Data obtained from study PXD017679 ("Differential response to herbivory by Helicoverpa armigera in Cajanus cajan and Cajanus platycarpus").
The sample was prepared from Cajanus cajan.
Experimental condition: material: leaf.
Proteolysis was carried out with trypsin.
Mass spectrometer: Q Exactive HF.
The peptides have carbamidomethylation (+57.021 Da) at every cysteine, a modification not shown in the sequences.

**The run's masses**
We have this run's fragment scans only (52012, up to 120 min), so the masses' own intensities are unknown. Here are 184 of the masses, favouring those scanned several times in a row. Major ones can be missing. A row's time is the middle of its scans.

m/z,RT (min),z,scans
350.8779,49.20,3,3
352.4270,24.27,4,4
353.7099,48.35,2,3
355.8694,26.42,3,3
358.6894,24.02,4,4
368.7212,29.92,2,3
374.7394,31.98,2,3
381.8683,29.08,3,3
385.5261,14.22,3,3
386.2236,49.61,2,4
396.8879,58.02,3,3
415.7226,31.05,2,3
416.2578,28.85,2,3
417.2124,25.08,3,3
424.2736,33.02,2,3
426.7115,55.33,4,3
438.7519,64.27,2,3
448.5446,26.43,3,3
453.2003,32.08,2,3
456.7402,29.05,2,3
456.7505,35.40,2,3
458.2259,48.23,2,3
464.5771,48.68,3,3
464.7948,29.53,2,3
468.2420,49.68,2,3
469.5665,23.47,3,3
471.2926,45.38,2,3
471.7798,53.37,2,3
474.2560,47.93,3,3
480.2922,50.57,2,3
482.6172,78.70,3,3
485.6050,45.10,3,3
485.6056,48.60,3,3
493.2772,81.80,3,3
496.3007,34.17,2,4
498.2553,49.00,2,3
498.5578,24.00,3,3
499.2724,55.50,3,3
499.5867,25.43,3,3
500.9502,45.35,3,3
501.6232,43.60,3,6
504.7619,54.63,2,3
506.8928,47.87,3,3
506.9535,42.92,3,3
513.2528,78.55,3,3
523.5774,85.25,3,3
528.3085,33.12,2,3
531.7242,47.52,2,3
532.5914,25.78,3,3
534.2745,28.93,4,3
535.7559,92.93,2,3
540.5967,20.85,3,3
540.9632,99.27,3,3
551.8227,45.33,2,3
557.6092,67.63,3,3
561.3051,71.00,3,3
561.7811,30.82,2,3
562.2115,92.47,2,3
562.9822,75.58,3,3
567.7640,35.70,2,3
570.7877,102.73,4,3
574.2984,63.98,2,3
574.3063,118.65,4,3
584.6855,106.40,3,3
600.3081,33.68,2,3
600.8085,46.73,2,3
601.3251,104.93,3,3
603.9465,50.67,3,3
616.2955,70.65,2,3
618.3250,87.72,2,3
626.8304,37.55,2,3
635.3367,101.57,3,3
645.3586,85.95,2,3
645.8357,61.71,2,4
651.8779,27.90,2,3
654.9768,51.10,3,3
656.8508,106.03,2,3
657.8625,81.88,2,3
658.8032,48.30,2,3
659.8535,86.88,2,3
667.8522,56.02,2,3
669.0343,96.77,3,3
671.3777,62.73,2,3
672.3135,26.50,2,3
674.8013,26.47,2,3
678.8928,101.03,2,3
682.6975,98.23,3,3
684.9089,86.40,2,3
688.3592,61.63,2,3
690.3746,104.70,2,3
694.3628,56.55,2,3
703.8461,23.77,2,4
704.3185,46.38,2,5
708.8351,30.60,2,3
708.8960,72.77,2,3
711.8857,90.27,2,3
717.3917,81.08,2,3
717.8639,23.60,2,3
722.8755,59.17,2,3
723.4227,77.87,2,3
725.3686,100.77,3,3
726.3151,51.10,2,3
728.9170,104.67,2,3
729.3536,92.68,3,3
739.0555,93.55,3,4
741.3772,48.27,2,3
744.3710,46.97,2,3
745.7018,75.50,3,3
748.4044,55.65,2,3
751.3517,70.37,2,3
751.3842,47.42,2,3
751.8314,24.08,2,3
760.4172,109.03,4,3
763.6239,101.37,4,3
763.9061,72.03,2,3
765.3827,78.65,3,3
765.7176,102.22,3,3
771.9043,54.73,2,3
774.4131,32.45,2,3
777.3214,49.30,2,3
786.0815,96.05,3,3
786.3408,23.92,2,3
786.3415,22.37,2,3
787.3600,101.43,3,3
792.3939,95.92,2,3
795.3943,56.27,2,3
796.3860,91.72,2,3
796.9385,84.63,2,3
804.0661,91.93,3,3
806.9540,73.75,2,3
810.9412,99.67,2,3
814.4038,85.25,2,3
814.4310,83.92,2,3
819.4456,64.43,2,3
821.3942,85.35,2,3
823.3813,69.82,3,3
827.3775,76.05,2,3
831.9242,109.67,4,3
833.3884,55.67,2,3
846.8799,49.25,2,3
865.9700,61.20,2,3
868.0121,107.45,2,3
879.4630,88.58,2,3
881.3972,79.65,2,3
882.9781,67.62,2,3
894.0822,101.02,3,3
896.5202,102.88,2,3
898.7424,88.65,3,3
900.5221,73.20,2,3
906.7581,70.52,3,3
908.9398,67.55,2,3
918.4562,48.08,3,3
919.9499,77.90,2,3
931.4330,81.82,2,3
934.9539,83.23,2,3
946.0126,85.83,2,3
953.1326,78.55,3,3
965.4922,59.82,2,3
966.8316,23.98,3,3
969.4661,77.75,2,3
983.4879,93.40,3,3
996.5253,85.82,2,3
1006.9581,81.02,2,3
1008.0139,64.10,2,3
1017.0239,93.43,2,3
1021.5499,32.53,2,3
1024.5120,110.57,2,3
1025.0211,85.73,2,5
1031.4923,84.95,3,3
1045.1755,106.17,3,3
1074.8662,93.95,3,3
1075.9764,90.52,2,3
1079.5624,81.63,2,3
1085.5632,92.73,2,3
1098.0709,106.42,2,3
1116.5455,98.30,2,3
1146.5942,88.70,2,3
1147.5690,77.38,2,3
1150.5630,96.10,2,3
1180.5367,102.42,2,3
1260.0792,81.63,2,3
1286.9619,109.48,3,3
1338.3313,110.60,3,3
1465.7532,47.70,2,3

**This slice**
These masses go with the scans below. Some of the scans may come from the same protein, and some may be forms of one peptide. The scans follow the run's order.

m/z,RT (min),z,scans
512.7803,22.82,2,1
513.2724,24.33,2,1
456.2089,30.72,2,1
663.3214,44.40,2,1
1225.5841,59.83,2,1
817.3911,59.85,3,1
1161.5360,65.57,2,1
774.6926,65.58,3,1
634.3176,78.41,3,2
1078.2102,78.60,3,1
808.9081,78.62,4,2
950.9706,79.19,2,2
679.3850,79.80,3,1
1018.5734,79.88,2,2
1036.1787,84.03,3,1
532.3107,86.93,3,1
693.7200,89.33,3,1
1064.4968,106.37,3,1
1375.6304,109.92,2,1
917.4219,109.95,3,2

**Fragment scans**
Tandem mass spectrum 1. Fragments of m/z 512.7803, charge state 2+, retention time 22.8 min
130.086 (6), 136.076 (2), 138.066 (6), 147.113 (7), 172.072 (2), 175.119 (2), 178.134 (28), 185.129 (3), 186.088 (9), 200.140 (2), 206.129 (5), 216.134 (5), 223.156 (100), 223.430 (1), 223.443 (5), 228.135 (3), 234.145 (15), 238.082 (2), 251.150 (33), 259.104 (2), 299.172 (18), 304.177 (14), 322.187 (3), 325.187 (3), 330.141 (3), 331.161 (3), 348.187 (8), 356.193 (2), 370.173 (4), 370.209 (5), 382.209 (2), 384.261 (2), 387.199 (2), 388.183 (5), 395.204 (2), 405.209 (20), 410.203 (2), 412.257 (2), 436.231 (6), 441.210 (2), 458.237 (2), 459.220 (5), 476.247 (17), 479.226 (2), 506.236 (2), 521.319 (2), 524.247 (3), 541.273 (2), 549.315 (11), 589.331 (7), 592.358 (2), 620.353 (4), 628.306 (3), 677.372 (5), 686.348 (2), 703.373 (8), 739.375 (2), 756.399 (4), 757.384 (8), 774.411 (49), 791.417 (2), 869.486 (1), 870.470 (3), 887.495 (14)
Proposed peptide: HIANLAGNSK, 99%
Peak assignments: 223.156 (a(2)) | 774.411 (y(8)) | 251.150 (b(2)) | 405.209 (y(4)) | 299.172 (int IAN) | 476.247 (y(5)) | 234.145 (y(2)) | 887.495 (y(9)) | 304.177 (b(3)-H2O) | 549.315 (b(5)) | 186.088 (int AN) | 348.187 (y(3)) | 757.384 (y(8)-NH3) | 703.373 (y(7)) | 589.331 (y(6)) | 147.113 (y(1)) | 436.231 (b(4)) | 130.086 (y(1)-NH3) | 388.183 (y(4)-NH3) | 370.209 (int ANLA) | 459.220 (y(5)-NH3) | 216.134 (y(2)-H2O) | 677.372 (b(7)) | 620.353 (b(6)) | 756.399 (y(8)-H2O) | 331.161 (y(3)-NH3) | 185.129 (int IA) | 322.187 (b(3)) | 228.135 (int NL) | 870.470 (y(9)-NH3) | 330.141 (int AGNS) | 200.140 (int NL-CO) | 521.319 (a(5)) | 791.417 (b(8)) | 686.348 (y(7)-NH3) | 356.193 (int NLAG) | 387.199 (y(4)-H2O) | 592.358 (a(6)) | 412.257 (int IANL) | 458.237 (y(5)-H2O) | 259.104 (int GNS) | 172.072 (int GN) | 869.486 (y(9)-H2O)

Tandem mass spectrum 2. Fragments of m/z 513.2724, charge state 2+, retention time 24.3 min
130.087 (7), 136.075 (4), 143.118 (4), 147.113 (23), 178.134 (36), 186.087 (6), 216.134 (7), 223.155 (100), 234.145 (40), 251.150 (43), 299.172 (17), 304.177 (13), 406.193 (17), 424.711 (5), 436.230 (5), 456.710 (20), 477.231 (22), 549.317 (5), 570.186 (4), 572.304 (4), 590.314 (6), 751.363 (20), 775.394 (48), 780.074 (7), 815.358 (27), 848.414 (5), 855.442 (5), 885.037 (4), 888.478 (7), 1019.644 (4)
Relative to scan 1, the neutral mass is about 0.98 Da heavier. The peaks in common include that scan's b(2), b(4), b(5), y(1) and y(2). Moved by the same mass: that scan's y(4) to 406.193, y(5) to 477.231, y(6) to 590.314, y(8) to 775.394, y(9) to 888.478.
Proposed peptide: HIANLAGN[Deamidated]SK, 99%
Peak assignments: 223.155 (a(2)) | 775.394 (y(8)) | 251.150 (b(2)) | 234.145 (y(2)) | 147.113 (y(1)) | 477.231 (y(5)) | 299.172 (int IAN) | 406.193 (y(4)) | 304.177 (b(3)-H2O) | 130.087 (y(1)-NH3) | 216.134 (y(2)-H2O) | 888.478 (y(9)) | 590.314 (y(6)) | 186.087 (int AN) | 549.317 (b(5)) | 436.230 (b(4)) | 572.304 (y(6)-H2O)

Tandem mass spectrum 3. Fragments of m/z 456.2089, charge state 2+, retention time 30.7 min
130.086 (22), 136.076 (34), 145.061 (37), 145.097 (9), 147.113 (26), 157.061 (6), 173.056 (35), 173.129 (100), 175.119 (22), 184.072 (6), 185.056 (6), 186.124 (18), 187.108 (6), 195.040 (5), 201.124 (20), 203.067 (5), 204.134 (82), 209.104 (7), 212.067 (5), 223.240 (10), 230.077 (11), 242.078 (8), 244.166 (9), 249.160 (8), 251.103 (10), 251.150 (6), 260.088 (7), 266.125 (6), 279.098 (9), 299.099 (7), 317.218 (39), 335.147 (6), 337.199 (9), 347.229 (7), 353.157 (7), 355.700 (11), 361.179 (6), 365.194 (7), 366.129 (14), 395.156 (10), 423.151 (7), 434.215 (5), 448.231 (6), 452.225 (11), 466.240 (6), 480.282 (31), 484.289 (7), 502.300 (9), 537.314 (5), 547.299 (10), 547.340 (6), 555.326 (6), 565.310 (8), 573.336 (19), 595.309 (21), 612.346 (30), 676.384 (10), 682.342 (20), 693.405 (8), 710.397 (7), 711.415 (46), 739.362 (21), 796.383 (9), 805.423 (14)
Proposed peptide: DGGSDYLGK, 99%
Peak assignments: 204.134 (y(2)) | 317.218 (y(3)) | 145.061 (a(2)) | 173.056 (b(2)) | 136.076 (imm Y) | 480.282 (y(4)) | 147.113 (y(1)) | 130.086 (y(1)-NH3) | 595.309 (y(5)) | 739.362 (y(7)) | 682.342 (y(6)) | 186.124 (y(2)-H2O) | 366.129 (int SDY) | 230.077 (b(3)) | 251.103 (int DY-CO) | 279.098 (int DY) | 796.383 (y(8)) | 242.078 (int GSD-H2O) | 299.099 (b(4)-H2O) | 260.088 (int GSD) | 423.151 (int GSDY) | 185.056 (int SD-H2O) | 187.108 (y(2)-NH3) | 361.179 (y(7)-H2O++) | 212.067 (b(3)-H2O) | 203.067 (int SD)

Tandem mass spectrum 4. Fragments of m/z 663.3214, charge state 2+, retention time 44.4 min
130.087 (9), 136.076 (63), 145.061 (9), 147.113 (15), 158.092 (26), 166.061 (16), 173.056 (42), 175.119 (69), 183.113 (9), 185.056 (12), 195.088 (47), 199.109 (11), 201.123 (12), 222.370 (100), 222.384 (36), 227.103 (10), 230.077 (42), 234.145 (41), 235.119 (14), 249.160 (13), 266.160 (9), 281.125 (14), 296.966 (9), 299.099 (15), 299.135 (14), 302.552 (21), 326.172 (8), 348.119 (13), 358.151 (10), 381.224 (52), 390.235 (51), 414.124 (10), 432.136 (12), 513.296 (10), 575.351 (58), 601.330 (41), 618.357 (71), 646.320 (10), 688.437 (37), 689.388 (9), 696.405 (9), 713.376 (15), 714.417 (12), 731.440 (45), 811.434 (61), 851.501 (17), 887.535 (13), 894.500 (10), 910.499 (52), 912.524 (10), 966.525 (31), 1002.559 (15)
Relative to scan 3, the neutral mass is about 414.23 Da heavier. Recurring here: that scan's b(2), b(3) and y(1). Shifted by that mass: scan 3's y(2) to 618.357 (y(6) here), y(3) to 731.440 (y(7) here), y(4) to 894.500 (y(8) here).
Proposed peptide: DGGSDYLGK[Carbamyl]GVSK, 90%
Peak assignments: 618.357 (y(6)) | 136.076 (imm Y) | 390.235 (y(4)) | 731.440 (y(7)) | 173.056 (b(2)) | 230.077 (b(3)) | 234.145 (y(2)) | 601.330 (y(6)-NH3) | 299.099 (b(4)-H2O) | 147.113 (y(1)) | 714.417 (y(7)-NH3) | 432.136 (b(5)) | 894.500 (y(8)) | 414.124 (b(5)-H2O) | 145.061 (a(2)) | 130.087 (y(1)-NH3)

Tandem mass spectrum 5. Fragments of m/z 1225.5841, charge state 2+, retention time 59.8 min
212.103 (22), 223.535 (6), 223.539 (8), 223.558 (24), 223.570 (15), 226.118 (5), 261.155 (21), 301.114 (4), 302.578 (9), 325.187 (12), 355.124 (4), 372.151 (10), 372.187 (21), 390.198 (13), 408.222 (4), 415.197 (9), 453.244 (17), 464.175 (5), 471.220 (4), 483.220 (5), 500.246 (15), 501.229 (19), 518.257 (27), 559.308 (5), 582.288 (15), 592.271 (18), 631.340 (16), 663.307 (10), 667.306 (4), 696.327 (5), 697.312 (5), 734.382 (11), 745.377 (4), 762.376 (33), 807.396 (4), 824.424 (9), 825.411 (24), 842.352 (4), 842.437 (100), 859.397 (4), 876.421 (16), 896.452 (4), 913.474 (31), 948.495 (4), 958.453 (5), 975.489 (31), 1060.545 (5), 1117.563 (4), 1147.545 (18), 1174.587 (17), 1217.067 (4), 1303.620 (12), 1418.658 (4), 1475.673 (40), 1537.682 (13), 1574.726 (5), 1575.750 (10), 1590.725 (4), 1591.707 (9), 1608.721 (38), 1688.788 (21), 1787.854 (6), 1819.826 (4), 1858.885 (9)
Proposed peptide: KYGQDAVNVGDEGGFAPNIQENK, 99%
Peak assignments: 842.437 (y(7)) | 1475.673 (y(14)) | 1608.721 (b(16)) | 762.376 (b(7)) | 975.489 (b(9)) | 913.474 (y(8)) | 518.257 (y(4)) | 825.411 (y(7)-NH3) | 212.103 (int PN) | 372.187 (y(3)-H2O) | 1688.788 (y(16)) | 261.155 (y(2)) | 501.229 (y(4)-NH3) | 1147.545 (b(11)) | 592.271 (b(5)) | 453.244 (int PNIQ) | 1174.587 (y(11)) | 631.340 (y(5)) | 876.421 (b(8)) | 500.246 (y(4)-H2O) | 582.288 (int PNIQE) | 390.198 (y(3)) | 1537.682 (b(15)) | 325.187 (int PNI) | 1303.620 (y(12)) | 734.382 (a(7)) | 372.151 (int QEN) | 663.307 (b(6)) | 1858.885 (y(18)) | 1591.707 (b(16)-NH3) | 824.424 (y(7)-H2O) | 1787.854 (y(17)) | 1060.545 (y(9)) | 958.453 (b(9)-NH3) | 696.327 (int PNIQEN) | 464.175 (int YGQD) | 301.114 (int GQD) | 745.377 (y(6)) | 1590.725 (b(16)-H2O) | 859.397 (b(8)-NH3) | 1217.067 (precursor-NH3++) | 896.452 (y(8)-NH3) | 1117.563 (y(10)) | 1418.658 (y(13)) | 1819.826 (b(18)) | 667.306 (b(13)++)

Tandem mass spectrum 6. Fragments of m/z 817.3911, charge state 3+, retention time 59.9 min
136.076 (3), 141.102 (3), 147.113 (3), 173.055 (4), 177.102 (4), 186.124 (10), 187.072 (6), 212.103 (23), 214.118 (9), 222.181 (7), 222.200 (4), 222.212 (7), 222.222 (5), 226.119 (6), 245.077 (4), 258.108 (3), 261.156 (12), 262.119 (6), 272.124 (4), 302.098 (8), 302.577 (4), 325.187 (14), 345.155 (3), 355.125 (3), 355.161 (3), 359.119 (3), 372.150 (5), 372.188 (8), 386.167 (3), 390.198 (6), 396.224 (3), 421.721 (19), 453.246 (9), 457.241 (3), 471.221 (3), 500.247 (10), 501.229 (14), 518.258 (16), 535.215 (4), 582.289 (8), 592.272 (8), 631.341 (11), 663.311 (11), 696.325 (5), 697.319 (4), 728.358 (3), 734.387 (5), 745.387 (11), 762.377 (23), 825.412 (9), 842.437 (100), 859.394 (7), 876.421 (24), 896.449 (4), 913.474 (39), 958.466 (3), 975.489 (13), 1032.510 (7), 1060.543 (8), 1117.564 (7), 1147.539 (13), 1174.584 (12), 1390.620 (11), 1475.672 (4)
The same neutral mass as scan 5, in a different charge state and at about the same time. Recurring here: scan 5's y(5), y(6), y(7), y(8), y(9), y(10), y(11) and y(14).
Proposed peptide: KYGQDAVNVGDEGGFAPNIQENK, 99%
Peak assignments: 842.437 (y(7)) | 913.474 (y(8)) | 876.421 (b(8)) | 212.103 (int PN) | 762.377 (b(7)) | 421.721 (y(7)++) | 518.258 (y(4)) | 501.229 (y(4)-NH3) | 325.187 (int PNI) | 975.489 (b(9)) | 1147.539 (b(11)) | 1174.584 (y(11)) | 261.156 (y(2)) | 663.311 (b(6)) | 745.387 (y(6)) | 631.341 (y(5)) | 1390.620 (b(14)) | 186.124 (int VN-CO) | 500.247 (y(4)-H2O) | 825.412 (y(7)-NH3) | 453.246 (int PNIQ) | 214.118 (int VN) | 582.289 (int PNIQE) | 592.272 (b(5)) | 1060.543 (y(9)) | 302.098 (int GDE) | 372.188 (y(3)-H2O) | 1117.564 (y(10)) | 859.394 (b(8)-NH3) | 1032.510 (b(10)) | 390.198 (y(3)) | 187.072 (int DA) | 262.119 (int GGF) | 372.150 (int QEN) | 734.387 (a(7)) | 173.055 (int GD) | 272.124 (int VGD) | 245.077 (int DE) | 1475.672 (y(14)) | 896.449 (y(8)-NH3) | 136.076 (imm Y) | 396.224 (int APNI) | 359.119 (int GDEG) | 728.358 (y(6)-NH3) | 258.108 (int QE) | 147.113 (y(1)) | 457.241 (y(8)++) | 958.466 (b(9)-NH3) | 386.167 (int NVGD)

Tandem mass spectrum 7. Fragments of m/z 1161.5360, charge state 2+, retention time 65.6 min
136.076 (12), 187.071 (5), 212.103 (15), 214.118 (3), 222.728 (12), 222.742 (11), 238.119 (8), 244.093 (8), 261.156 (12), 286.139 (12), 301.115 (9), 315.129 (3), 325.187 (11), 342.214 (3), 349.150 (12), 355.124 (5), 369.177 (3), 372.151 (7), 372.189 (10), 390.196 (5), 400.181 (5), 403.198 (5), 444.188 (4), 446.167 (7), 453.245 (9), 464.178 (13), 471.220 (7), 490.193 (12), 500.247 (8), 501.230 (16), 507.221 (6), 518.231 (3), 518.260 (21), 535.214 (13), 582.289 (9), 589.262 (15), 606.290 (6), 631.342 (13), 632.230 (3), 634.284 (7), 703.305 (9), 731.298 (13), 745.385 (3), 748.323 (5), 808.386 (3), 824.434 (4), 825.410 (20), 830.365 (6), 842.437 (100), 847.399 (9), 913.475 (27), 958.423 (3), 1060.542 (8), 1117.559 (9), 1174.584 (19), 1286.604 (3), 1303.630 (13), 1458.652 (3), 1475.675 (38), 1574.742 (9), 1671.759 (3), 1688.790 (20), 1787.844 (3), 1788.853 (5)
Compared with scan 6, this peptide measures about 128.09 Da lighter. Recurring here: scan 6's y(5), y(6), y(7), y(8), y(9), y(10), y(11) and y(14). Shifted by that mass: scan 6's b(5) to 464.178 (b(4) here), b(6) to 535.214 (b(5) here), b(7) to 634.284 (b(6) here), b(8) to 748.323 (b(7) here), b(9) to 847.399 (b(8) here).
Proposed peptide: YGQDAVNVGDEGGFAPNIQENK, 99%
Peak assignments: 842.437 (y(7)) | 1475.675 (y(14)) | 913.475 (y(8)) | 518.260 (y(4)) | 1688.790 (y(16)) | 825.410 (y(7)-NH3) | 1174.584 (y(11)) | 501.230 (y(4)-NH3) | 212.103 (int PN) | 731.298 (b(7)-NH3) | 535.214 (b(5)) | 464.178 (b(4)) | 631.342 (y(5)) | 1303.630 (y(12)) | 136.076 (imm Y) | 286.139 (int DAV) | 261.156 (y(2)) | 349.150 (b(3)) | 325.187 (int PNI) | 372.189 (y(3)-H2O) | 1574.742 (y(15)) | 1117.559 (y(10)) | 582.289 (int PNIQE) | 847.399 (b(8)) | 301.115 (int GQD) | 453.245 (int PNIQ) | 1060.542 (y(9)) | 500.247 (y(4)-H2O) | 244.093 (int QD) | 446.167 (b(4)-H2O) | 372.151 (int QEN) | 634.284 (b(6)) | 606.290 (a(6)) | 830.365 (b(8)-NH3) | 507.221 (a(5)) | 748.323 (b(7)) | 1788.853 (y(17) M+1) | 187.071 (int DA) | 400.181 (int DAVN) | 390.196 (y(3)) | 824.434 (y(7)-H2O) | 315.129 (int QDA) | 1671.759 (y(16)-NH3) | 1787.844 (y(17)) | 1458.652 (y(14)-NH3) | 1286.604 (y(12)-NH3) | 214.118 (int VN) | 745.385 (y(6))

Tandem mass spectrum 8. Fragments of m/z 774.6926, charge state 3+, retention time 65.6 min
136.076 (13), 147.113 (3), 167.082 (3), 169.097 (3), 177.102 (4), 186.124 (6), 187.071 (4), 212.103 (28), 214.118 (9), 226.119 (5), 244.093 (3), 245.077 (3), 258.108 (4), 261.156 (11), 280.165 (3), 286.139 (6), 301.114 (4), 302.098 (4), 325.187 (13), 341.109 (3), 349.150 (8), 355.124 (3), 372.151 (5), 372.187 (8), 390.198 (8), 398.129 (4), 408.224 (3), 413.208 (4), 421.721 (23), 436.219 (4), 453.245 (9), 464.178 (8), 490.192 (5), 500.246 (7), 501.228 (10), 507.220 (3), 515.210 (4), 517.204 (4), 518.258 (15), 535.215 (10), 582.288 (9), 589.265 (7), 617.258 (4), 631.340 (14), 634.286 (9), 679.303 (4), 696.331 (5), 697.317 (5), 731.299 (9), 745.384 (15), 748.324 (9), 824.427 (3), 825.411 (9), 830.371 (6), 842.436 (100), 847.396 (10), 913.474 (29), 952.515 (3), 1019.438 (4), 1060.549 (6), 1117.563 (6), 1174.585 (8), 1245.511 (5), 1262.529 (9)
The same neutral mass as scan 7, at another charge and at about the same time. The peaks in common include scan 7's y(4), y(5), y(6), y(7), y(8), y(9), y(10) and y(11).
Proposed peptide: YGQDAVNVGDEGGFAPNIQENK, 99%
Peak assignments: 842.436 (y(7)) | 913.474 (y(8)) | 212.103 (int PN) | 421.721 (y(7)++) | 745.384 (y(6)) | 518.258 (y(4)) | 631.340 (y(5)) | 136.076 (imm Y) | 325.187 (int PNI) | 261.156 (y(2)) | 501.228 (y(4)-NH3) | 535.215 (b(5)) | 847.396 (b(8)) | 453.245 (int PNIQ) | 825.411 (y(7)-NH3) | 731.299 (b(7)-NH3) | 748.324 (b(7)) | 1262.529 (b(13)) | 634.286 (b(6)) | 214.118 (int VN) | 582.288 (int PNIQE) | 464.178 (b(4)) | 390.198 (y(3)) | 1174.585 (y(11)) | 349.150 (b(3)) | 372.187 (y(3)-H2O) | 500.246 (y(4)-H2O) | 286.139 (int DAV) | 830.371 (b(8)-NH3) | 1060.549 (y(9)) | 186.124 (int VN-CO) | 1117.563 (y(10)) | 696.331 (int PNIQEN) | 372.151 (int QEN) | 1245.511 (b(13)-NH3) | 187.071 (int DA) | 301.114 (int GQD) | 258.108 (int QE) | 517.204 (b(5)-H2O) | 302.098 (int GDE) | 1019.438 (b(10)) | 617.258 (b(6)-NH3) | 413.208 (y(7)-NH3++) | 244.093 (int QD) | 245.077 (int DE) | 147.113 (y(1)) | 507.220 (a(5)) | 824.427 (y(7)-H2O) | 169.097 (int AP)

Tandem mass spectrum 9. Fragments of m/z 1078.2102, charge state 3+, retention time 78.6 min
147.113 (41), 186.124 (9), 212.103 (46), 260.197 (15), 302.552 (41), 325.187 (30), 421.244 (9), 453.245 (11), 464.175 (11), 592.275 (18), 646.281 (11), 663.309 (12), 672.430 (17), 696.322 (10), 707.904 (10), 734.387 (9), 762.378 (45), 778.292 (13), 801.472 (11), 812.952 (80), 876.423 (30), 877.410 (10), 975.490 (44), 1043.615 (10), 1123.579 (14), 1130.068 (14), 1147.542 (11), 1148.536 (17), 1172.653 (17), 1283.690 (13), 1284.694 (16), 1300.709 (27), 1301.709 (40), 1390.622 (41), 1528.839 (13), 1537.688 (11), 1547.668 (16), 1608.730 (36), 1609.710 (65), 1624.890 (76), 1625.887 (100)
Relative to scan 5, the neutral mass is about 782.46 Da heavier. The peaks in common include that scan's b(5), b(6), b(7), b(8), b(9), b(11), b(15) and b(16). Moved by the same mass: scan 5's y(2) to 1043.615 (y(9) here), y(3) to 1172.653 (y(10) here), y(4) to 1300.709 (y(11) here), y(7) to 1624.890 (y(14) here).
Proposed peptide: KYGQDAVNVGDEGGFAPNIQENKEGLELLK, 99%
Peak assignments: 1625.887 (y(14) M+1) | 812.952 (y(14)++) | 1624.890 (y(14)) | 212.103 (int PN) | 762.378 (b(7)) | 975.490 (b(9)) | 1390.622 (b(14)) | 147.113 (y(1)) | 1301.709 (y(11) M+1) | 1608.730 (b(16)) | 325.187 (int PNI) | 876.423 (b(8)) | 1300.709 (y(11)) | 592.275 (b(5)) | 672.430 (y(6)) | 1172.653 (y(10)) | 1284.694 (y(11)-NH3 M+1) | 260.197 (y(2)) | 1283.690 (y(11)-NH3) | 663.309 (b(6)) | 1537.688 (b(15)) | 453.245 (int PNIQ) | 646.281 (b(6)-NH3) | 464.175 (int YGQD) | 1147.542 (b(11)) | 801.472 (y(7)) | 1043.615 (y(9)) | 734.387 (a(7))

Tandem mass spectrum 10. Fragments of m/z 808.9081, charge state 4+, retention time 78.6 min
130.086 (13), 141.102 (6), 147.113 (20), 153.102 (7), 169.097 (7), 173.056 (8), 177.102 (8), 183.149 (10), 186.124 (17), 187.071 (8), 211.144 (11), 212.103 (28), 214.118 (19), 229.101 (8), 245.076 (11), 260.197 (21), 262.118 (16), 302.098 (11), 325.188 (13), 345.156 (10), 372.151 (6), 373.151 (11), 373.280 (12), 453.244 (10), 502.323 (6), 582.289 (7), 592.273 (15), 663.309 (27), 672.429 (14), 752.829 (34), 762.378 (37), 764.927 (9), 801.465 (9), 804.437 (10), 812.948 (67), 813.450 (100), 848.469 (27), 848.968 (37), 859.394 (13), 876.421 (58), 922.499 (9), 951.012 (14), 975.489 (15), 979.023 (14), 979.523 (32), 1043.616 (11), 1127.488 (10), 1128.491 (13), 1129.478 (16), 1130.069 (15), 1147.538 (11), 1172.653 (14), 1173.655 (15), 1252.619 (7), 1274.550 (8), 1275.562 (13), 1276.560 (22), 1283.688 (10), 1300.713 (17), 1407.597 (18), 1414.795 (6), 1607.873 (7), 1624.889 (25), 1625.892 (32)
Same neutral mass as scan 9, at another charge and at about the same time. The peaks in common include scan 9's y(2), y(6), y(7), y(9), y(10), y(11), y(14) and y(14)++.
Proposed peptide: KYGQDAVNVGDEGGFAPNIQENKEGLELLK, 99%
Peak assignments: 813.450 (y(14)++ M+1) | 812.948 (y(14)++) | 876.421 (b(8)) | 848.968 (y(15)++ M+1) | 762.378 (b(7)) | 1625.892 (y(14) M+1) | 979.523 (y(18)++ M+1) | 212.103 (int PN) | 848.469 (y(15)++) | 663.309 (b(6)) | 1624.889 (y(14)) | 260.197 (y(2)) | 147.113 (y(1)) | 214.118 (int VN) | 186.124 (int VN-CO) | 1300.713 (y(11)) | 262.118 (int GGF) | 975.489 (b(9)) | 592.273 (b(5)) | 1173.655 (y(10) M+1) | 979.023 (y(18)++) | 1172.653 (y(10)) | 672.429 (y(6)) | 325.188 (int PNI) | 130.086 (y(1)-NH3) | 859.394 (b(8)-NH3) | 373.280 (y(3)) | 1043.616 (y(9)) | 1147.538 (b(11)) | 245.076 (int DE) | 302.098 (int GDE) | 453.244 (int PNIQ) | 1283.688 (y(11)-NH3) | 804.437 (y(14)-NH3++) | 801.465 (y(7)) | 187.071 (int DA) | 173.056 (int GD) | 169.097 (int AP) | 582.289 (int PNIQE) | 1607.873 (y(14)-NH3) | 141.102 (int AP-CO) | 502.323 (y(4)) | 372.151 (int QEN)

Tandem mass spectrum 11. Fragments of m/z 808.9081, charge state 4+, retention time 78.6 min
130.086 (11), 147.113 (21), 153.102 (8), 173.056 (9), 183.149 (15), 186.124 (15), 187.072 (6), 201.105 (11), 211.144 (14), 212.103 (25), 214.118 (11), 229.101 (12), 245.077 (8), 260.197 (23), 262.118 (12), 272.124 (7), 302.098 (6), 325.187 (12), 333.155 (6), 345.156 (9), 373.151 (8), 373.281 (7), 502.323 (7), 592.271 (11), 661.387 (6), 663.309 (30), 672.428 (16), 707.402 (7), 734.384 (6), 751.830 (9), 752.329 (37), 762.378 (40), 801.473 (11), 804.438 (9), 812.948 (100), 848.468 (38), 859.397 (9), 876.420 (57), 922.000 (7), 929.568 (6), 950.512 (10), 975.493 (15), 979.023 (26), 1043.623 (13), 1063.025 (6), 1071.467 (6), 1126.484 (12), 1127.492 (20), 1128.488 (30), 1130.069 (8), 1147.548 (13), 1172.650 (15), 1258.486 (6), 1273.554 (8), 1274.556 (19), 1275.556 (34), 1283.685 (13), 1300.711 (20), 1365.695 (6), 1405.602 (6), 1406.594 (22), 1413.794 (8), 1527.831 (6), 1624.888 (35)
Same precursor as scan 10 and at about the same time. Shared peaks include that scan's y(6), y(7), y(10), y(11), y(14), y(14)++, y(15)++ and y(18)++.
Proposed peptide: KYGQDAVNVGDEGGFAPNIQENKEGLELLK, 99%
Peak assignments: 812.948 (y(14)++) | 876.420 (b(8)) | 762.378 (b(7)) | 848.468 (y(15)++) | 1624.888 (y(14)) | 663.309 (b(6)) | 979.023 (y(18)++) | 212.103 (int PN) | 260.197 (y(2)) | 147.113 (y(1)) | 1300.711 (y(11)) | 672.428 (y(6)) | 975.493 (b(9)) | 1172.650 (y(10)) | 186.124 (int VN-CO) | 1283.685 (y(11)-NH3) | 1147.548 (b(11)) | 325.187 (int PNI) | 262.118 (int GGF) | 214.118 (int VN) | 801.473 (y(7)) | 130.086 (y(1)-NH3) | 592.271 (b(5)) | 950.512 (y(17)++) | 859.397 (b(8)-NH3) | 173.056 (int GD) | 804.438 (y(14)-NH3++) | 1413.794 (y(12)) | 245.077 (int DE) | 922.000 (y(16)++) | 707.402 (y(12)++) | 373.281 (y(3)) | 272.124 (int VGD) | 502.323 (y(4)) | 187.072 (int DA) | 1527.831 (y(13)) | 302.098 (int GDE) | 929.568 (y(8)) | 734.384 (a(7)) | 333.155 (int GGFA)

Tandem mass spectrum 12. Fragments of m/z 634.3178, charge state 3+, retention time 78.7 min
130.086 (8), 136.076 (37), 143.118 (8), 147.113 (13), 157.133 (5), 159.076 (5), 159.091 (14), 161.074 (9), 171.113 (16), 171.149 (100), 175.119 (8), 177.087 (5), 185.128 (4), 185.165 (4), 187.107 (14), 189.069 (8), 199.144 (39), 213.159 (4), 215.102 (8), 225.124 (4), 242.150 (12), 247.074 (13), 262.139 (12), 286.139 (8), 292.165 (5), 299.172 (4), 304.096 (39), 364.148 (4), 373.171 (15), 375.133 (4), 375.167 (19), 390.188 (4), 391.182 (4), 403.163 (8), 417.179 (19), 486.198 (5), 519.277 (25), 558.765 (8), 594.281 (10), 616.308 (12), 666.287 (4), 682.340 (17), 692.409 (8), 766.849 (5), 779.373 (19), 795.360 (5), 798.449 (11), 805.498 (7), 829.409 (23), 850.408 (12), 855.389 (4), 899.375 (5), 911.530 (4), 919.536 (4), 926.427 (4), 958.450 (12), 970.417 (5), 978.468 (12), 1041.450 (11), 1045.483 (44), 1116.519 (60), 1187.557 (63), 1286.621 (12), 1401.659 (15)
Proposed peptide: VVIGMDVAASEFYKEDK, 99%
Peak assignments: 171.149 (a(2)) | 1187.557 (y(10)) | 1116.519 (y(9)) | 1045.483 (y(8)) | 199.144 (b(2)) | 304.096 (int GMD) | 136.076 (imm Y) | 519.277 (y(4)) | 829.409 (y(6)) | 417.179 (int IGMD) | 682.340 (y(5)) | 171.113 (int IG) | 1401.659 (y(12)) | 373.171 (y(3)-H2O) | 187.107 (int DV-CO) | 247.074 (int MD) | 147.113 (y(1)) | 1286.621 (y(11)) | 242.150 (int VAA) | 262.139 (y(2)) | 958.450 (y(7)) | 594.281 (y(10)++) | 161.074 (int GM-CO) | 286.139 (int DVA) | 189.069 (int GM) | 558.765 (y(9)++) | 130.086 (y(1)-NH3) | 143.118 (int IG-CO) | 403.163 (int GMDV) | 215.102 (int DV) | 795.360 (y(14)++) | 292.165 (int YK) | 159.076 (int AS) | 766.849 (y(13)++) | 364.148 (int SEF) | 391.182 (y(3)) | 185.165 (int VI-CO) | 213.159 (int VI)

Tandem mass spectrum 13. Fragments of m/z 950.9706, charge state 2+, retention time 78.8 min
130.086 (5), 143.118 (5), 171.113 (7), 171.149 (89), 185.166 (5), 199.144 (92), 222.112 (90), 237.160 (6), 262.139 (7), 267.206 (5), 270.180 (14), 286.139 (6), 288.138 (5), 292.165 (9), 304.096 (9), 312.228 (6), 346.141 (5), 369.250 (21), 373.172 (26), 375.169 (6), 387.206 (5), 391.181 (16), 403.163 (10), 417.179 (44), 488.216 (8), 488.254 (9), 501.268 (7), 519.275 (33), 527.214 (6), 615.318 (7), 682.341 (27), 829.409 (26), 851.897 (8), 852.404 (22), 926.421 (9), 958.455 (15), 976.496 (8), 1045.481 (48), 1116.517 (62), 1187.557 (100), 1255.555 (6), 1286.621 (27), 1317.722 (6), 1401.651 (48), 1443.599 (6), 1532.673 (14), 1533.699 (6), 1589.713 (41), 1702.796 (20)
Same neutral mass as scan 12, at another charge and at about the same time. Shared peaks include that scan's y(5), y(6), y(7), y(8), y(9), y(10), y(11) and y(12).
Proposed peptide: VVIGMDVAASEFYKEDK, 99%
Peak assignments: 1187.557 (y(10)) | 199.144 (b(2)) | 171.149 (a(2)) | 1116.517 (y(9)) | 1401.651 (y(12)) | 1045.481 (y(8)) | 417.179 (int IGMD) | 1589.713 (y(14)) | 519.275 (y(4)) | 682.341 (y(5)) | 1286.621 (y(11)) | 829.409 (y(6)) | 373.172 (y(3)-H2O) | 369.250 (b(4)) | 1702.796 (y(15)) | 391.181 (y(3)) | 958.455 (y(7)) | 270.180 (int VIG) | 403.163 (int GMDV) | 304.096 (int GMD) | 292.165 (int YK) | 851.897 (y(15)++) | 171.113 (int IG) | 262.139 (y(2)) | 615.318 (b(6)) | 501.268 (y(4)-H2O) | 286.139 (int DVA) | 312.228 (b(3)) | 527.214 (int SEFY) | 143.118 (int IG-CO) | 130.086 (y(1)-NH3) | 346.141 (int MDV)

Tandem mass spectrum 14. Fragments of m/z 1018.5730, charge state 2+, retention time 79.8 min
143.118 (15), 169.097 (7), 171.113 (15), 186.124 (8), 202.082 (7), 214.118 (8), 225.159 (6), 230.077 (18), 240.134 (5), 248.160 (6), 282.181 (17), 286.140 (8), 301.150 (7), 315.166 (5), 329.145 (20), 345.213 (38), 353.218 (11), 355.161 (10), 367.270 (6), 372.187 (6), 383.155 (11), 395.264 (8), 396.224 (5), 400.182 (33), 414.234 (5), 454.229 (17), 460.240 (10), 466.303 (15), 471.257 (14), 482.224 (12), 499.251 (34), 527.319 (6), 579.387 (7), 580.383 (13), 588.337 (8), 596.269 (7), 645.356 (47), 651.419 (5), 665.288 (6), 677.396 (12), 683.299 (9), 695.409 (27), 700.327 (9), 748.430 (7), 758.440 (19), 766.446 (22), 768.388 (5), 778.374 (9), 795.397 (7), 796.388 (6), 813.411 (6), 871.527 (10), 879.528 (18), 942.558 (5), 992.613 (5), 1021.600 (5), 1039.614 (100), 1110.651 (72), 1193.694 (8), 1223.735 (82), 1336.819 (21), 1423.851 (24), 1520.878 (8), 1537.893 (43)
Proposed peptide: AVDNVNSIIAPALIGKDPTK, 99%
Peak assignments: 1039.614 (y(10)) | 1223.735 (y(12)) | 1110.651 (y(11)) | 645.356 (y(6)) | 1537.893 (y(15)) | 345.213 (y(3)) | 499.251 (b(5)) | 400.182 (b(4)) | 1423.851 (y(14)) | 1336.819 (y(13)) | 329.145 (int VDN) | 758.440 (y(7)) | 230.077 (int DN) | 282.181 (int IAP) | 143.118 (a(2)) | 171.113 (b(2)) | 471.257 (a(5)) | 580.383 (int PALIGK) | 482.224 (b(5)-NH3) | 383.155 (b(4)-NH3) | 353.218 (int IAPA) | 871.527 (y(8)) | 460.240 (y(4)) | 700.327 (b(7)) | 683.299 (b(7)-NH3) | 286.140 (b(3)) | 186.124 (int GK) | 1520.878 (y(15)-NH3) | 395.264 (int IIAP) | 214.118 (int NV) | 588.337 (y(5)) | 169.097 (int AP) | 795.397 (b(8)-H2O) | 202.082 (int NS) | 301.150 (int VNS) | 596.269 (b(6)-NH3) | 248.160 (y(2)) | 796.388 (b(8)-NH3) | 813.411 (b(8)) | 372.187 (a(4)) | 315.166 (int NSI) | 1021.600 (y(10)-H2O) | 942.558 (y(9)) | 414.234 (int VNSI) | 240.134 (int APA)

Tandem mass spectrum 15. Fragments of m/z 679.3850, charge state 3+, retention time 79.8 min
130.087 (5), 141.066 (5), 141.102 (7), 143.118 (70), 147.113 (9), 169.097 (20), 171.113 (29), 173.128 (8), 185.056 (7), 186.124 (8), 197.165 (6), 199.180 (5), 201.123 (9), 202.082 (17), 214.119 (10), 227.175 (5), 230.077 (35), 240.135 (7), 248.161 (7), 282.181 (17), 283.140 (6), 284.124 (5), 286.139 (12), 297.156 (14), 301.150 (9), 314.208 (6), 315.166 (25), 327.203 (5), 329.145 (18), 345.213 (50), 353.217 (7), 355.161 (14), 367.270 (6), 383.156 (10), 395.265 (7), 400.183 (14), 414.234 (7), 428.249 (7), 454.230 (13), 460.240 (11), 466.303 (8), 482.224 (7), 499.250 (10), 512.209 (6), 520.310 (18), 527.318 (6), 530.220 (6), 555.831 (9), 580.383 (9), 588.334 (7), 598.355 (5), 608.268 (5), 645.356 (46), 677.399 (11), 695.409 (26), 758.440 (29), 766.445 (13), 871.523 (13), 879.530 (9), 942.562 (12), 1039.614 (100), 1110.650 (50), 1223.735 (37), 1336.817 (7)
Same neutral mass as scan 14, in a different charge state and at about the same time. The peaks in common include scan 14's y(6), y(7), y(8), y(9), y(10), y(11), y(12) and y(13).
Proposed peptide: AVDNVNSIIAPALIGKDPTK, 99%
Peak assignments: 1039.614 (y(10)) | 143.118 (a(2)) | 345.213 (y(3)) | 1110.650 (y(11)) | 645.356 (y(6)) | 1223.735 (y(12)) | 230.077 (int DN) | 758.440 (y(7)) | 171.113 (b(2)) | 315.166 (int NSI) | 169.097 (int AP) | 329.145 (int VDN) | 520.310 (y(10)++) | 202.082 (int NS) | 282.181 (int IAP) | 400.183 (b(4)) | 297.156 (int NSI-H2O) | 871.523 (y(8)) | 286.139 (b(3)) | 942.562 (y(9)) | 460.240 (y(4)) | 214.119 (int NV) | 383.156 (b(4)-NH3) | 499.250 (b(5)) | 301.150 (int VNS) | 580.383 (int PALIGK) | 147.113 (y(1)) | 201.123 (int SI) | 555.831 (y(11)++) | 173.128 (int SI-CO) | 186.124 (int GK) | 414.234 (int VNSI) | 428.249 (int NSII) | 1336.817 (y(13)) | 141.102 (int AP-CO) | 482.224 (b(5)-NH3) | 240.135 (int APA) | 353.217 (int IAPA) | 248.161 (y(2)) | 395.265 (int IIAP) | 588.334 (y(5)) | 314.208 (int SII) | 283.140 (int VNS-H2O) | 327.203 (y(3)-H2O) | 130.087 (y(1)-NH3) | 199.180 (int II-CO) | 227.175 (int II)

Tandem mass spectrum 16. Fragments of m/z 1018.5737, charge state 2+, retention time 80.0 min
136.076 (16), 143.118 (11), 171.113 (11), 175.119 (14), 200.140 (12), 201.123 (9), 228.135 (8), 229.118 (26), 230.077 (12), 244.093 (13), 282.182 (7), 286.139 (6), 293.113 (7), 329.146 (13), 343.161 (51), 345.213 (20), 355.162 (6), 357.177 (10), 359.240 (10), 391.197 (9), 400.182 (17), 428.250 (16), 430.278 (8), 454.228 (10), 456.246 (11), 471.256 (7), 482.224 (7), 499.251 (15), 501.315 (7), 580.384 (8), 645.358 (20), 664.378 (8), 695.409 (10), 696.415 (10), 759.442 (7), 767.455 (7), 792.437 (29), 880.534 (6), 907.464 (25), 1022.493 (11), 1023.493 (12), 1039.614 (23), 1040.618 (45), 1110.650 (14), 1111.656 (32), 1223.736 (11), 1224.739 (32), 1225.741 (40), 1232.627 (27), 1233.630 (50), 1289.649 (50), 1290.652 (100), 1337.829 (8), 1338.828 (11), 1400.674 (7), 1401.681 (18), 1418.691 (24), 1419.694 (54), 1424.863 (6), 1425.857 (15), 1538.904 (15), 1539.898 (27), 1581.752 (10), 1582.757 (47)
Same neutral mass as scan 15, at another charge and at about the same time. The peaks in common include scan 15's b(3), b(4), b(5), y(3), y(6), y(10), y(11) and y(12).
Proposed peptide: AVDNVNSIIAPALIGKDPTK, 90%
Peak assignments: 1039.614 (y(10)) | 645.358 (y(6)) | 345.213 (y(3)) | 400.182 (b(4)) | 499.251 (b(5)) | 1110.650 (y(11)) | 1223.736 (y(12)) | 143.118 (a(2)) | 171.113 (b(2)) | 471.256 (a(5)) | 482.224 (b(5)-NH3) | 286.139 (b(3))
Apparently also in the isolation window: VENLYEGPLDDQYAAAIR (2+), giving 175.119 (y(1)) | 229.118 (b(2)) | 343.161 (b(3)) | 359.240 (y(3)) | 430.278 (y(4)) | 456.246 (b(4)) | 501.315 (y(5)) | 664.378 (y(6)) | 792.437 (y(7)) | 907.464 (y(8)) | 1022.493 (y(9)) | 1232.627 (y(11)) | 1289.649 (y(12)) | 1418.691 (y(13)) | 1581.752 (y(14))

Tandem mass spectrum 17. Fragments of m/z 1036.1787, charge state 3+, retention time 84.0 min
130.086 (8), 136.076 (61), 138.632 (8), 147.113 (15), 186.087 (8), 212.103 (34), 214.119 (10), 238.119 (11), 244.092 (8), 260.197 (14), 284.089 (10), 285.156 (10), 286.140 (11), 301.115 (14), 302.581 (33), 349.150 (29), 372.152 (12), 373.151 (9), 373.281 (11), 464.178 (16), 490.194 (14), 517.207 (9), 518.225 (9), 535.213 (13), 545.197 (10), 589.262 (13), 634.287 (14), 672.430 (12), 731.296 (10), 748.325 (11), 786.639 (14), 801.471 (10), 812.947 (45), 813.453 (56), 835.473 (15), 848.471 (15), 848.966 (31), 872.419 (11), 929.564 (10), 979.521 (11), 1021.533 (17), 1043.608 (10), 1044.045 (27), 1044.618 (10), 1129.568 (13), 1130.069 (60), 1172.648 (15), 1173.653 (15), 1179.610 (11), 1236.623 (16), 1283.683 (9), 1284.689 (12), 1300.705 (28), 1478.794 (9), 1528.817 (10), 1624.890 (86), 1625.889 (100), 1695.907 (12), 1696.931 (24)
Proposed peptide: YGQDAVNVGDEGGFAPNIQENKEGLELLK as its M+2 isotope, 75%; alternatively YGQDAVNVGDEGGFAPN[Deamidated]IQENKEGLELLK as its M+1 isotope, 20%
Peak assignments (top candidate): 1625.889 (y(14) M+1) | 1624.890 (y(14)) | 136.076 (imm Y) | 1130.069 (y(21)++ M+1) | 813.453 (y(14)++ M+1) | 812.947 (y(14)++) | 212.103 (int PN) | 848.966 (y(15)++ M+1) | 349.150 (b(3)) | 1300.705 (y(11)) | 464.178 (b(4)) | 147.113 (y(1)) | 1173.653 (y(10) M+1) | 848.471 (y(15)++) | 1172.648 (y(10)) | 260.197 (y(2)) | 301.115 (int GQD) | 634.287 (b(6)) | 1129.568 (y(21)++) | 535.213 (b(5)) | 672.430 (y(6)) | 372.152 (int QEN) | 1284.689 (y(11)-NH3 M+1) | 748.325 (b(7)) | 286.140 (int DAV) | 373.281 (y(3)) | 214.119 (int VN) | 731.296 (b(7)-NH3) | 285.156 (int AVN) | 1044.618 (y(9) M+1) | 1043.608 (y(9)) | 801.471 (y(7)) | 929.564 (y(8)) | 1283.683 (y(11)-NH3) | 517.207 (b(5)-H2O) | 186.087 (int GQ) | 244.092 (int QD) | 130.086 (y(1)-NH3)

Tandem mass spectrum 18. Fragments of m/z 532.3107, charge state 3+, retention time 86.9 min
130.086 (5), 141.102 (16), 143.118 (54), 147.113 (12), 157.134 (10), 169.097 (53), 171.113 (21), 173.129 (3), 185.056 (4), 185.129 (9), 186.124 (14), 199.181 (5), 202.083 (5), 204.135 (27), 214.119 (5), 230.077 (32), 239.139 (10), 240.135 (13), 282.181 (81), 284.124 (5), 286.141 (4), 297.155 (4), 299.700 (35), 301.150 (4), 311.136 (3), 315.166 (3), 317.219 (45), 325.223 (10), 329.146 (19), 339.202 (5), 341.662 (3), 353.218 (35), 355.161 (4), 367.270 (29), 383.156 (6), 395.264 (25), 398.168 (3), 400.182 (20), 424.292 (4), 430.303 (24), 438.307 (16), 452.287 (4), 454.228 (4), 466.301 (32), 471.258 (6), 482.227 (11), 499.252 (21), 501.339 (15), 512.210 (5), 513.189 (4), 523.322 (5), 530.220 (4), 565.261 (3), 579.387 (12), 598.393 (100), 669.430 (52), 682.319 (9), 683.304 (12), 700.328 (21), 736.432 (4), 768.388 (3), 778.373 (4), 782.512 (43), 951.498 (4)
Compared with scan 14, this peptide measures about 441.22 Da lighter. The peaks in common include scan 14's b(2), b(3), b(4), b(5) and b(7). Moved by the same mass: scan 14's y(5) to 147.113 (y(1) here), y(6) to 204.135 (y(2) here), y(7) to 317.219 (y(3) here), y(8) to 430.303 (y(4) here), y(9) to 501.339 (y(5) here).
Proposed peptide: AVDNVNSIIAPALIGK, 99%
Peak assignments: 598.393 (y(6)) | 282.181 (int IAP) | 143.118 (a(2)) | 169.097 (int AP) | 669.430 (y(7)) | 317.219 (y(3)) | 782.512 (y(8)) | 353.218 (int IAPA) | 299.700 (y(6)++) | 230.077 (int DN) | 204.135 (y(2)) | 395.264 (int IIAP) | 430.303 (y(4)) | 700.328 (b(7)) | 171.113 (b(2)) | 499.252 (b(5)) | 400.182 (b(4)) | 329.146 (int VDN) | 141.102 (int AP-CO) | 501.339 (y(5)) | 186.124 (y(2)-H2O) | 240.135 (int APA) | 683.304 (b(7)-NH3) | 147.113 (y(1)) | 482.227 (b(5)-NH3) | 157.134 (int IA-CO) | 185.129 (int IA) | 682.319 (b(7)-H2O) | 383.156 (b(4)-NH3) | 471.258 (a(5)) | 202.083 (int NS) | 214.119 (int NV) | 130.086 (y(1)-NH3) | 286.141 (b(3)) | 297.155 (int NSI-H2O) | 301.150 (int VNS) | 452.287 (int PALIG) | 315.166 (int NSI)

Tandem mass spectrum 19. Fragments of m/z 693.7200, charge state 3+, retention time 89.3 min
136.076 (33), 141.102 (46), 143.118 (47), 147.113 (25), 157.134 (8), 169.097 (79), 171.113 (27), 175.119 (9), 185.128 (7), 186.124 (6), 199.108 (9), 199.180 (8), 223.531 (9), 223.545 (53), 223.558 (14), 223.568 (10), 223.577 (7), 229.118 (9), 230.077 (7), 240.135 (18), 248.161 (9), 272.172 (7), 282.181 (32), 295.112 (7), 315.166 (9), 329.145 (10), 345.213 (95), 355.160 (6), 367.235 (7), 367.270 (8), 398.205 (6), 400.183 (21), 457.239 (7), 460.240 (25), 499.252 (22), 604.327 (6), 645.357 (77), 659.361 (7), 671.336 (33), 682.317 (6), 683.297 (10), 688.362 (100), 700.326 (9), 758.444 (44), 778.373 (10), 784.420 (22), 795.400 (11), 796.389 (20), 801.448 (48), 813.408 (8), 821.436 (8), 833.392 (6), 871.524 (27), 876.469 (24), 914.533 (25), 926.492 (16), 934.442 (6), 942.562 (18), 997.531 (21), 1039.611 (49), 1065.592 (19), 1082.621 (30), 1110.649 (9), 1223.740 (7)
Proposed peptide: unknown

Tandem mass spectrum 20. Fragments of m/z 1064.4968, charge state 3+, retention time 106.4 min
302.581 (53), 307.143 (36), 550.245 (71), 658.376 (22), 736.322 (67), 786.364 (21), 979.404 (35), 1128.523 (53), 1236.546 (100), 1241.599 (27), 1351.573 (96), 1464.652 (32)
Proposed peptide: DPTKQTDIDNLMVQQLDGTVNEWGWCK, 90%
Peak assignments: 1236.546 (y(10)) | 1351.573 (y(11)) | 550.245 (y(4)) | 736.322 (y(5)) | 1128.523 (b(10)) | 307.143 (y(2)) | 979.404 (y(7)) | 1464.652 (y(12)) | 1241.599 (b(11)) | 786.364 (b(7))

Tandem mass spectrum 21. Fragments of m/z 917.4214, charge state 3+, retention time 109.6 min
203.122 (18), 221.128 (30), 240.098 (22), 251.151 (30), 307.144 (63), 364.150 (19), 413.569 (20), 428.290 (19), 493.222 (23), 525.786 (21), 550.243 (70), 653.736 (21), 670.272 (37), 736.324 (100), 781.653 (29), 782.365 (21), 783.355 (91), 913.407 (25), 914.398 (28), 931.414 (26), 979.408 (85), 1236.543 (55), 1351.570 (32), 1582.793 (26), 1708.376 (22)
Compared with scan 20, this peptide measures about 441.23 Da lighter. The peaks in common include scan 20's y(2), y(4), y(5), y(7), y(10) and y(11).
Proposed peptide: QTDIDNLMVQQLDGTVNEWGWCK, 90%
Peak assignments: 736.324 (y(5)) | 783.355 (b(7)-NH3) | 979.408 (y(7)) | 550.243 (y(4)) | 307.144 (y(2)) | 1236.543 (y(10)) | 670.272 (b(6)-NH3) | 1351.570 (y(11)) | 914.398 (b(8)-NH3) | 931.414 (b(8)) | 913.407 (b(8)-H2O) | 493.222 (y(3)) | 782.365 (b(7)-H2O)

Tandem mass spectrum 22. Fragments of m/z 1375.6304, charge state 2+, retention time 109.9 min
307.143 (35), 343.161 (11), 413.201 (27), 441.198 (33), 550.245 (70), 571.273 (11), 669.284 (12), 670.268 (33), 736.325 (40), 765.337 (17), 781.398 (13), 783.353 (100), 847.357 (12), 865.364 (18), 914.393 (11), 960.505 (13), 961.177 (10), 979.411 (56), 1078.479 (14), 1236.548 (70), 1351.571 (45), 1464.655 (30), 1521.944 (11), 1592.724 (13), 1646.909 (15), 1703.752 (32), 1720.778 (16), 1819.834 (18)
Same neutral mass as scan 21, in a different charge state and at about the same time. Shared peaks include that scan's y(2), y(4), y(5), y(7), y(10) and y(11).
Proposed peptide: QTDIDNLMVQQLDGTVNEWGWCK, 99%
Peak assignments: 783.353 (b(7)-NH3) | 1236.548 (y(10)) | 550.245 (y(4)) | 979.411 (y(7)) | 1351.571 (y(11)) | 736.325 (y(5)) | 307.143 (y(2)) | 670.268 (b(6)-NH3) | 441.198 (b(4)-NH3) | 1703.752 (y(14)-NH3) | 1464.655 (y(12)) | 1819.834 (y(15)) | 865.364 (y(6)) | 1720.778 (y(14)) | 1078.479 (y(8)) | 1592.724 (y(13)) | 847.357 (y(6)-H2O) | 669.284 (b(6)-H2O) | 343.161 (int IDN) | 914.393 (b(8)-NH3)

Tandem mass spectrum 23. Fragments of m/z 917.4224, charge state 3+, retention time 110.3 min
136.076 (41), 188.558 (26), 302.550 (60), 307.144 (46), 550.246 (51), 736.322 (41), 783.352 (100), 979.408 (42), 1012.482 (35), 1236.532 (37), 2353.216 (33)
The same neutral mass as scan 22, at another charge and at about the same time. Recurring here: that scan's y(2), y(4), y(5) and y(7).
Proposed peptide: QTDIDNLMVQQLDGTVNEWGWCK, 60%; alternatively something else, 40%
Peak assignments: 783.352 (b(7)-NH3) | 550.246 (y(4)) | 307.144 (y(2)) | 979.408 (y(7)) | 736.322 (y(5)) | 1012.482 (b(9)-H2O)

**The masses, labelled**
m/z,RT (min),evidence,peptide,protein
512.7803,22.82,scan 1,HIANLAGNSK,phosphopyruvate hydratase (A0A151TV65)
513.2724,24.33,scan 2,HIANLAGN[Deamidated]SK,phosphopyruvate hydratase (A0A151TV65)
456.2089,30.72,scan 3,DGGSDYLGK,phosphopyruvate hydratase (A0A151TV65)
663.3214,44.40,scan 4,DGGSDYLGK[Carbamyl]GVSK,phosphopyruvate hydratase (A0A151TV65)
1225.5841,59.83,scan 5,KYGQDAVNVGDEGGFAPNIQENK,phosphopyruvate hydratase (A0A151TV65)
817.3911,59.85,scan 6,KYGQDAVNVGDEGGFAPNIQENK,phosphopyruvate hydratase (A0A151TV65)
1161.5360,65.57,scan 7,YGQDAVNVGDEGGFAPNIQENK,phosphopyruvate hydratase (A0A151TV65)
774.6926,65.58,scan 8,YGQDAVNVGDEGGFAPNIQENK,phosphopyruvate hydratase (A0A151TV65)
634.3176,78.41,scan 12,VVIGMDVAASEFYKEDK,phosphopyruvate hydratase (A0A151TV65)
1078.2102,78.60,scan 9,KYGQDAVNVGDEGGFAPNIQENKEGLELLK,phosphopyruvate hydratase (A0A151TV65)
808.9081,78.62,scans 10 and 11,KYGQDAVNVGDEGGFAPNIQENKEGLELLK,phosphopyruvate hydratase (A0A151TV65)
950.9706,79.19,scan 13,VVIGMDVAASEFYKEDK,phosphopyruvate hydratase (A0A151TV65)
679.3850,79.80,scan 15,AVDNVNSIIAPALIGKDPTK,phosphopyruvate hydratase (A0A151TV65)
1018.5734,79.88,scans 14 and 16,AVDNVNSIIAPALIGKDPTK,phosphopyruvate hydratase (A0A151TV65)
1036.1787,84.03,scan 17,YGQDAVNVGDEGGFAPNIQENKEGLELLK as its M+2 isotope (uncertain),phosphopyruvate hydratase (A0A151TV65)
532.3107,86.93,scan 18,AVDNVNSIIAPALIGK,phosphopyruvate hydratase (A0A151TV65)
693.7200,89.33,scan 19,no label,-
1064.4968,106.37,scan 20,DPTKQTDIDNLMVQQLDGTVNEWGWCK,phosphopyruvate hydratase (A0A151TV65)
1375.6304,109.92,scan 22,QTDIDNLMVQQLDGTVNEWGWCK,phosphopyruvate hydratase (A0A151TV65)
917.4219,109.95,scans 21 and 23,QTDIDNLMVQQLDGTVNEWGWCK,phosphopyruvate hydratase (A0A151TV65)

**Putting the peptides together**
- Scans 1, 2, 3, 4, 5, 6, 7, 8, 9, 10, 11, 12, 13, 14, 15, 16, 17, 18, 20, 21 and 22: 12 peptides of phosphopyruvate hydratase (KK1_010181, A0A151TV65). These scans cover residues 53-108, 138-147, 213-242 and 254-270 of its 453 residues. Scan 23 may belong here too.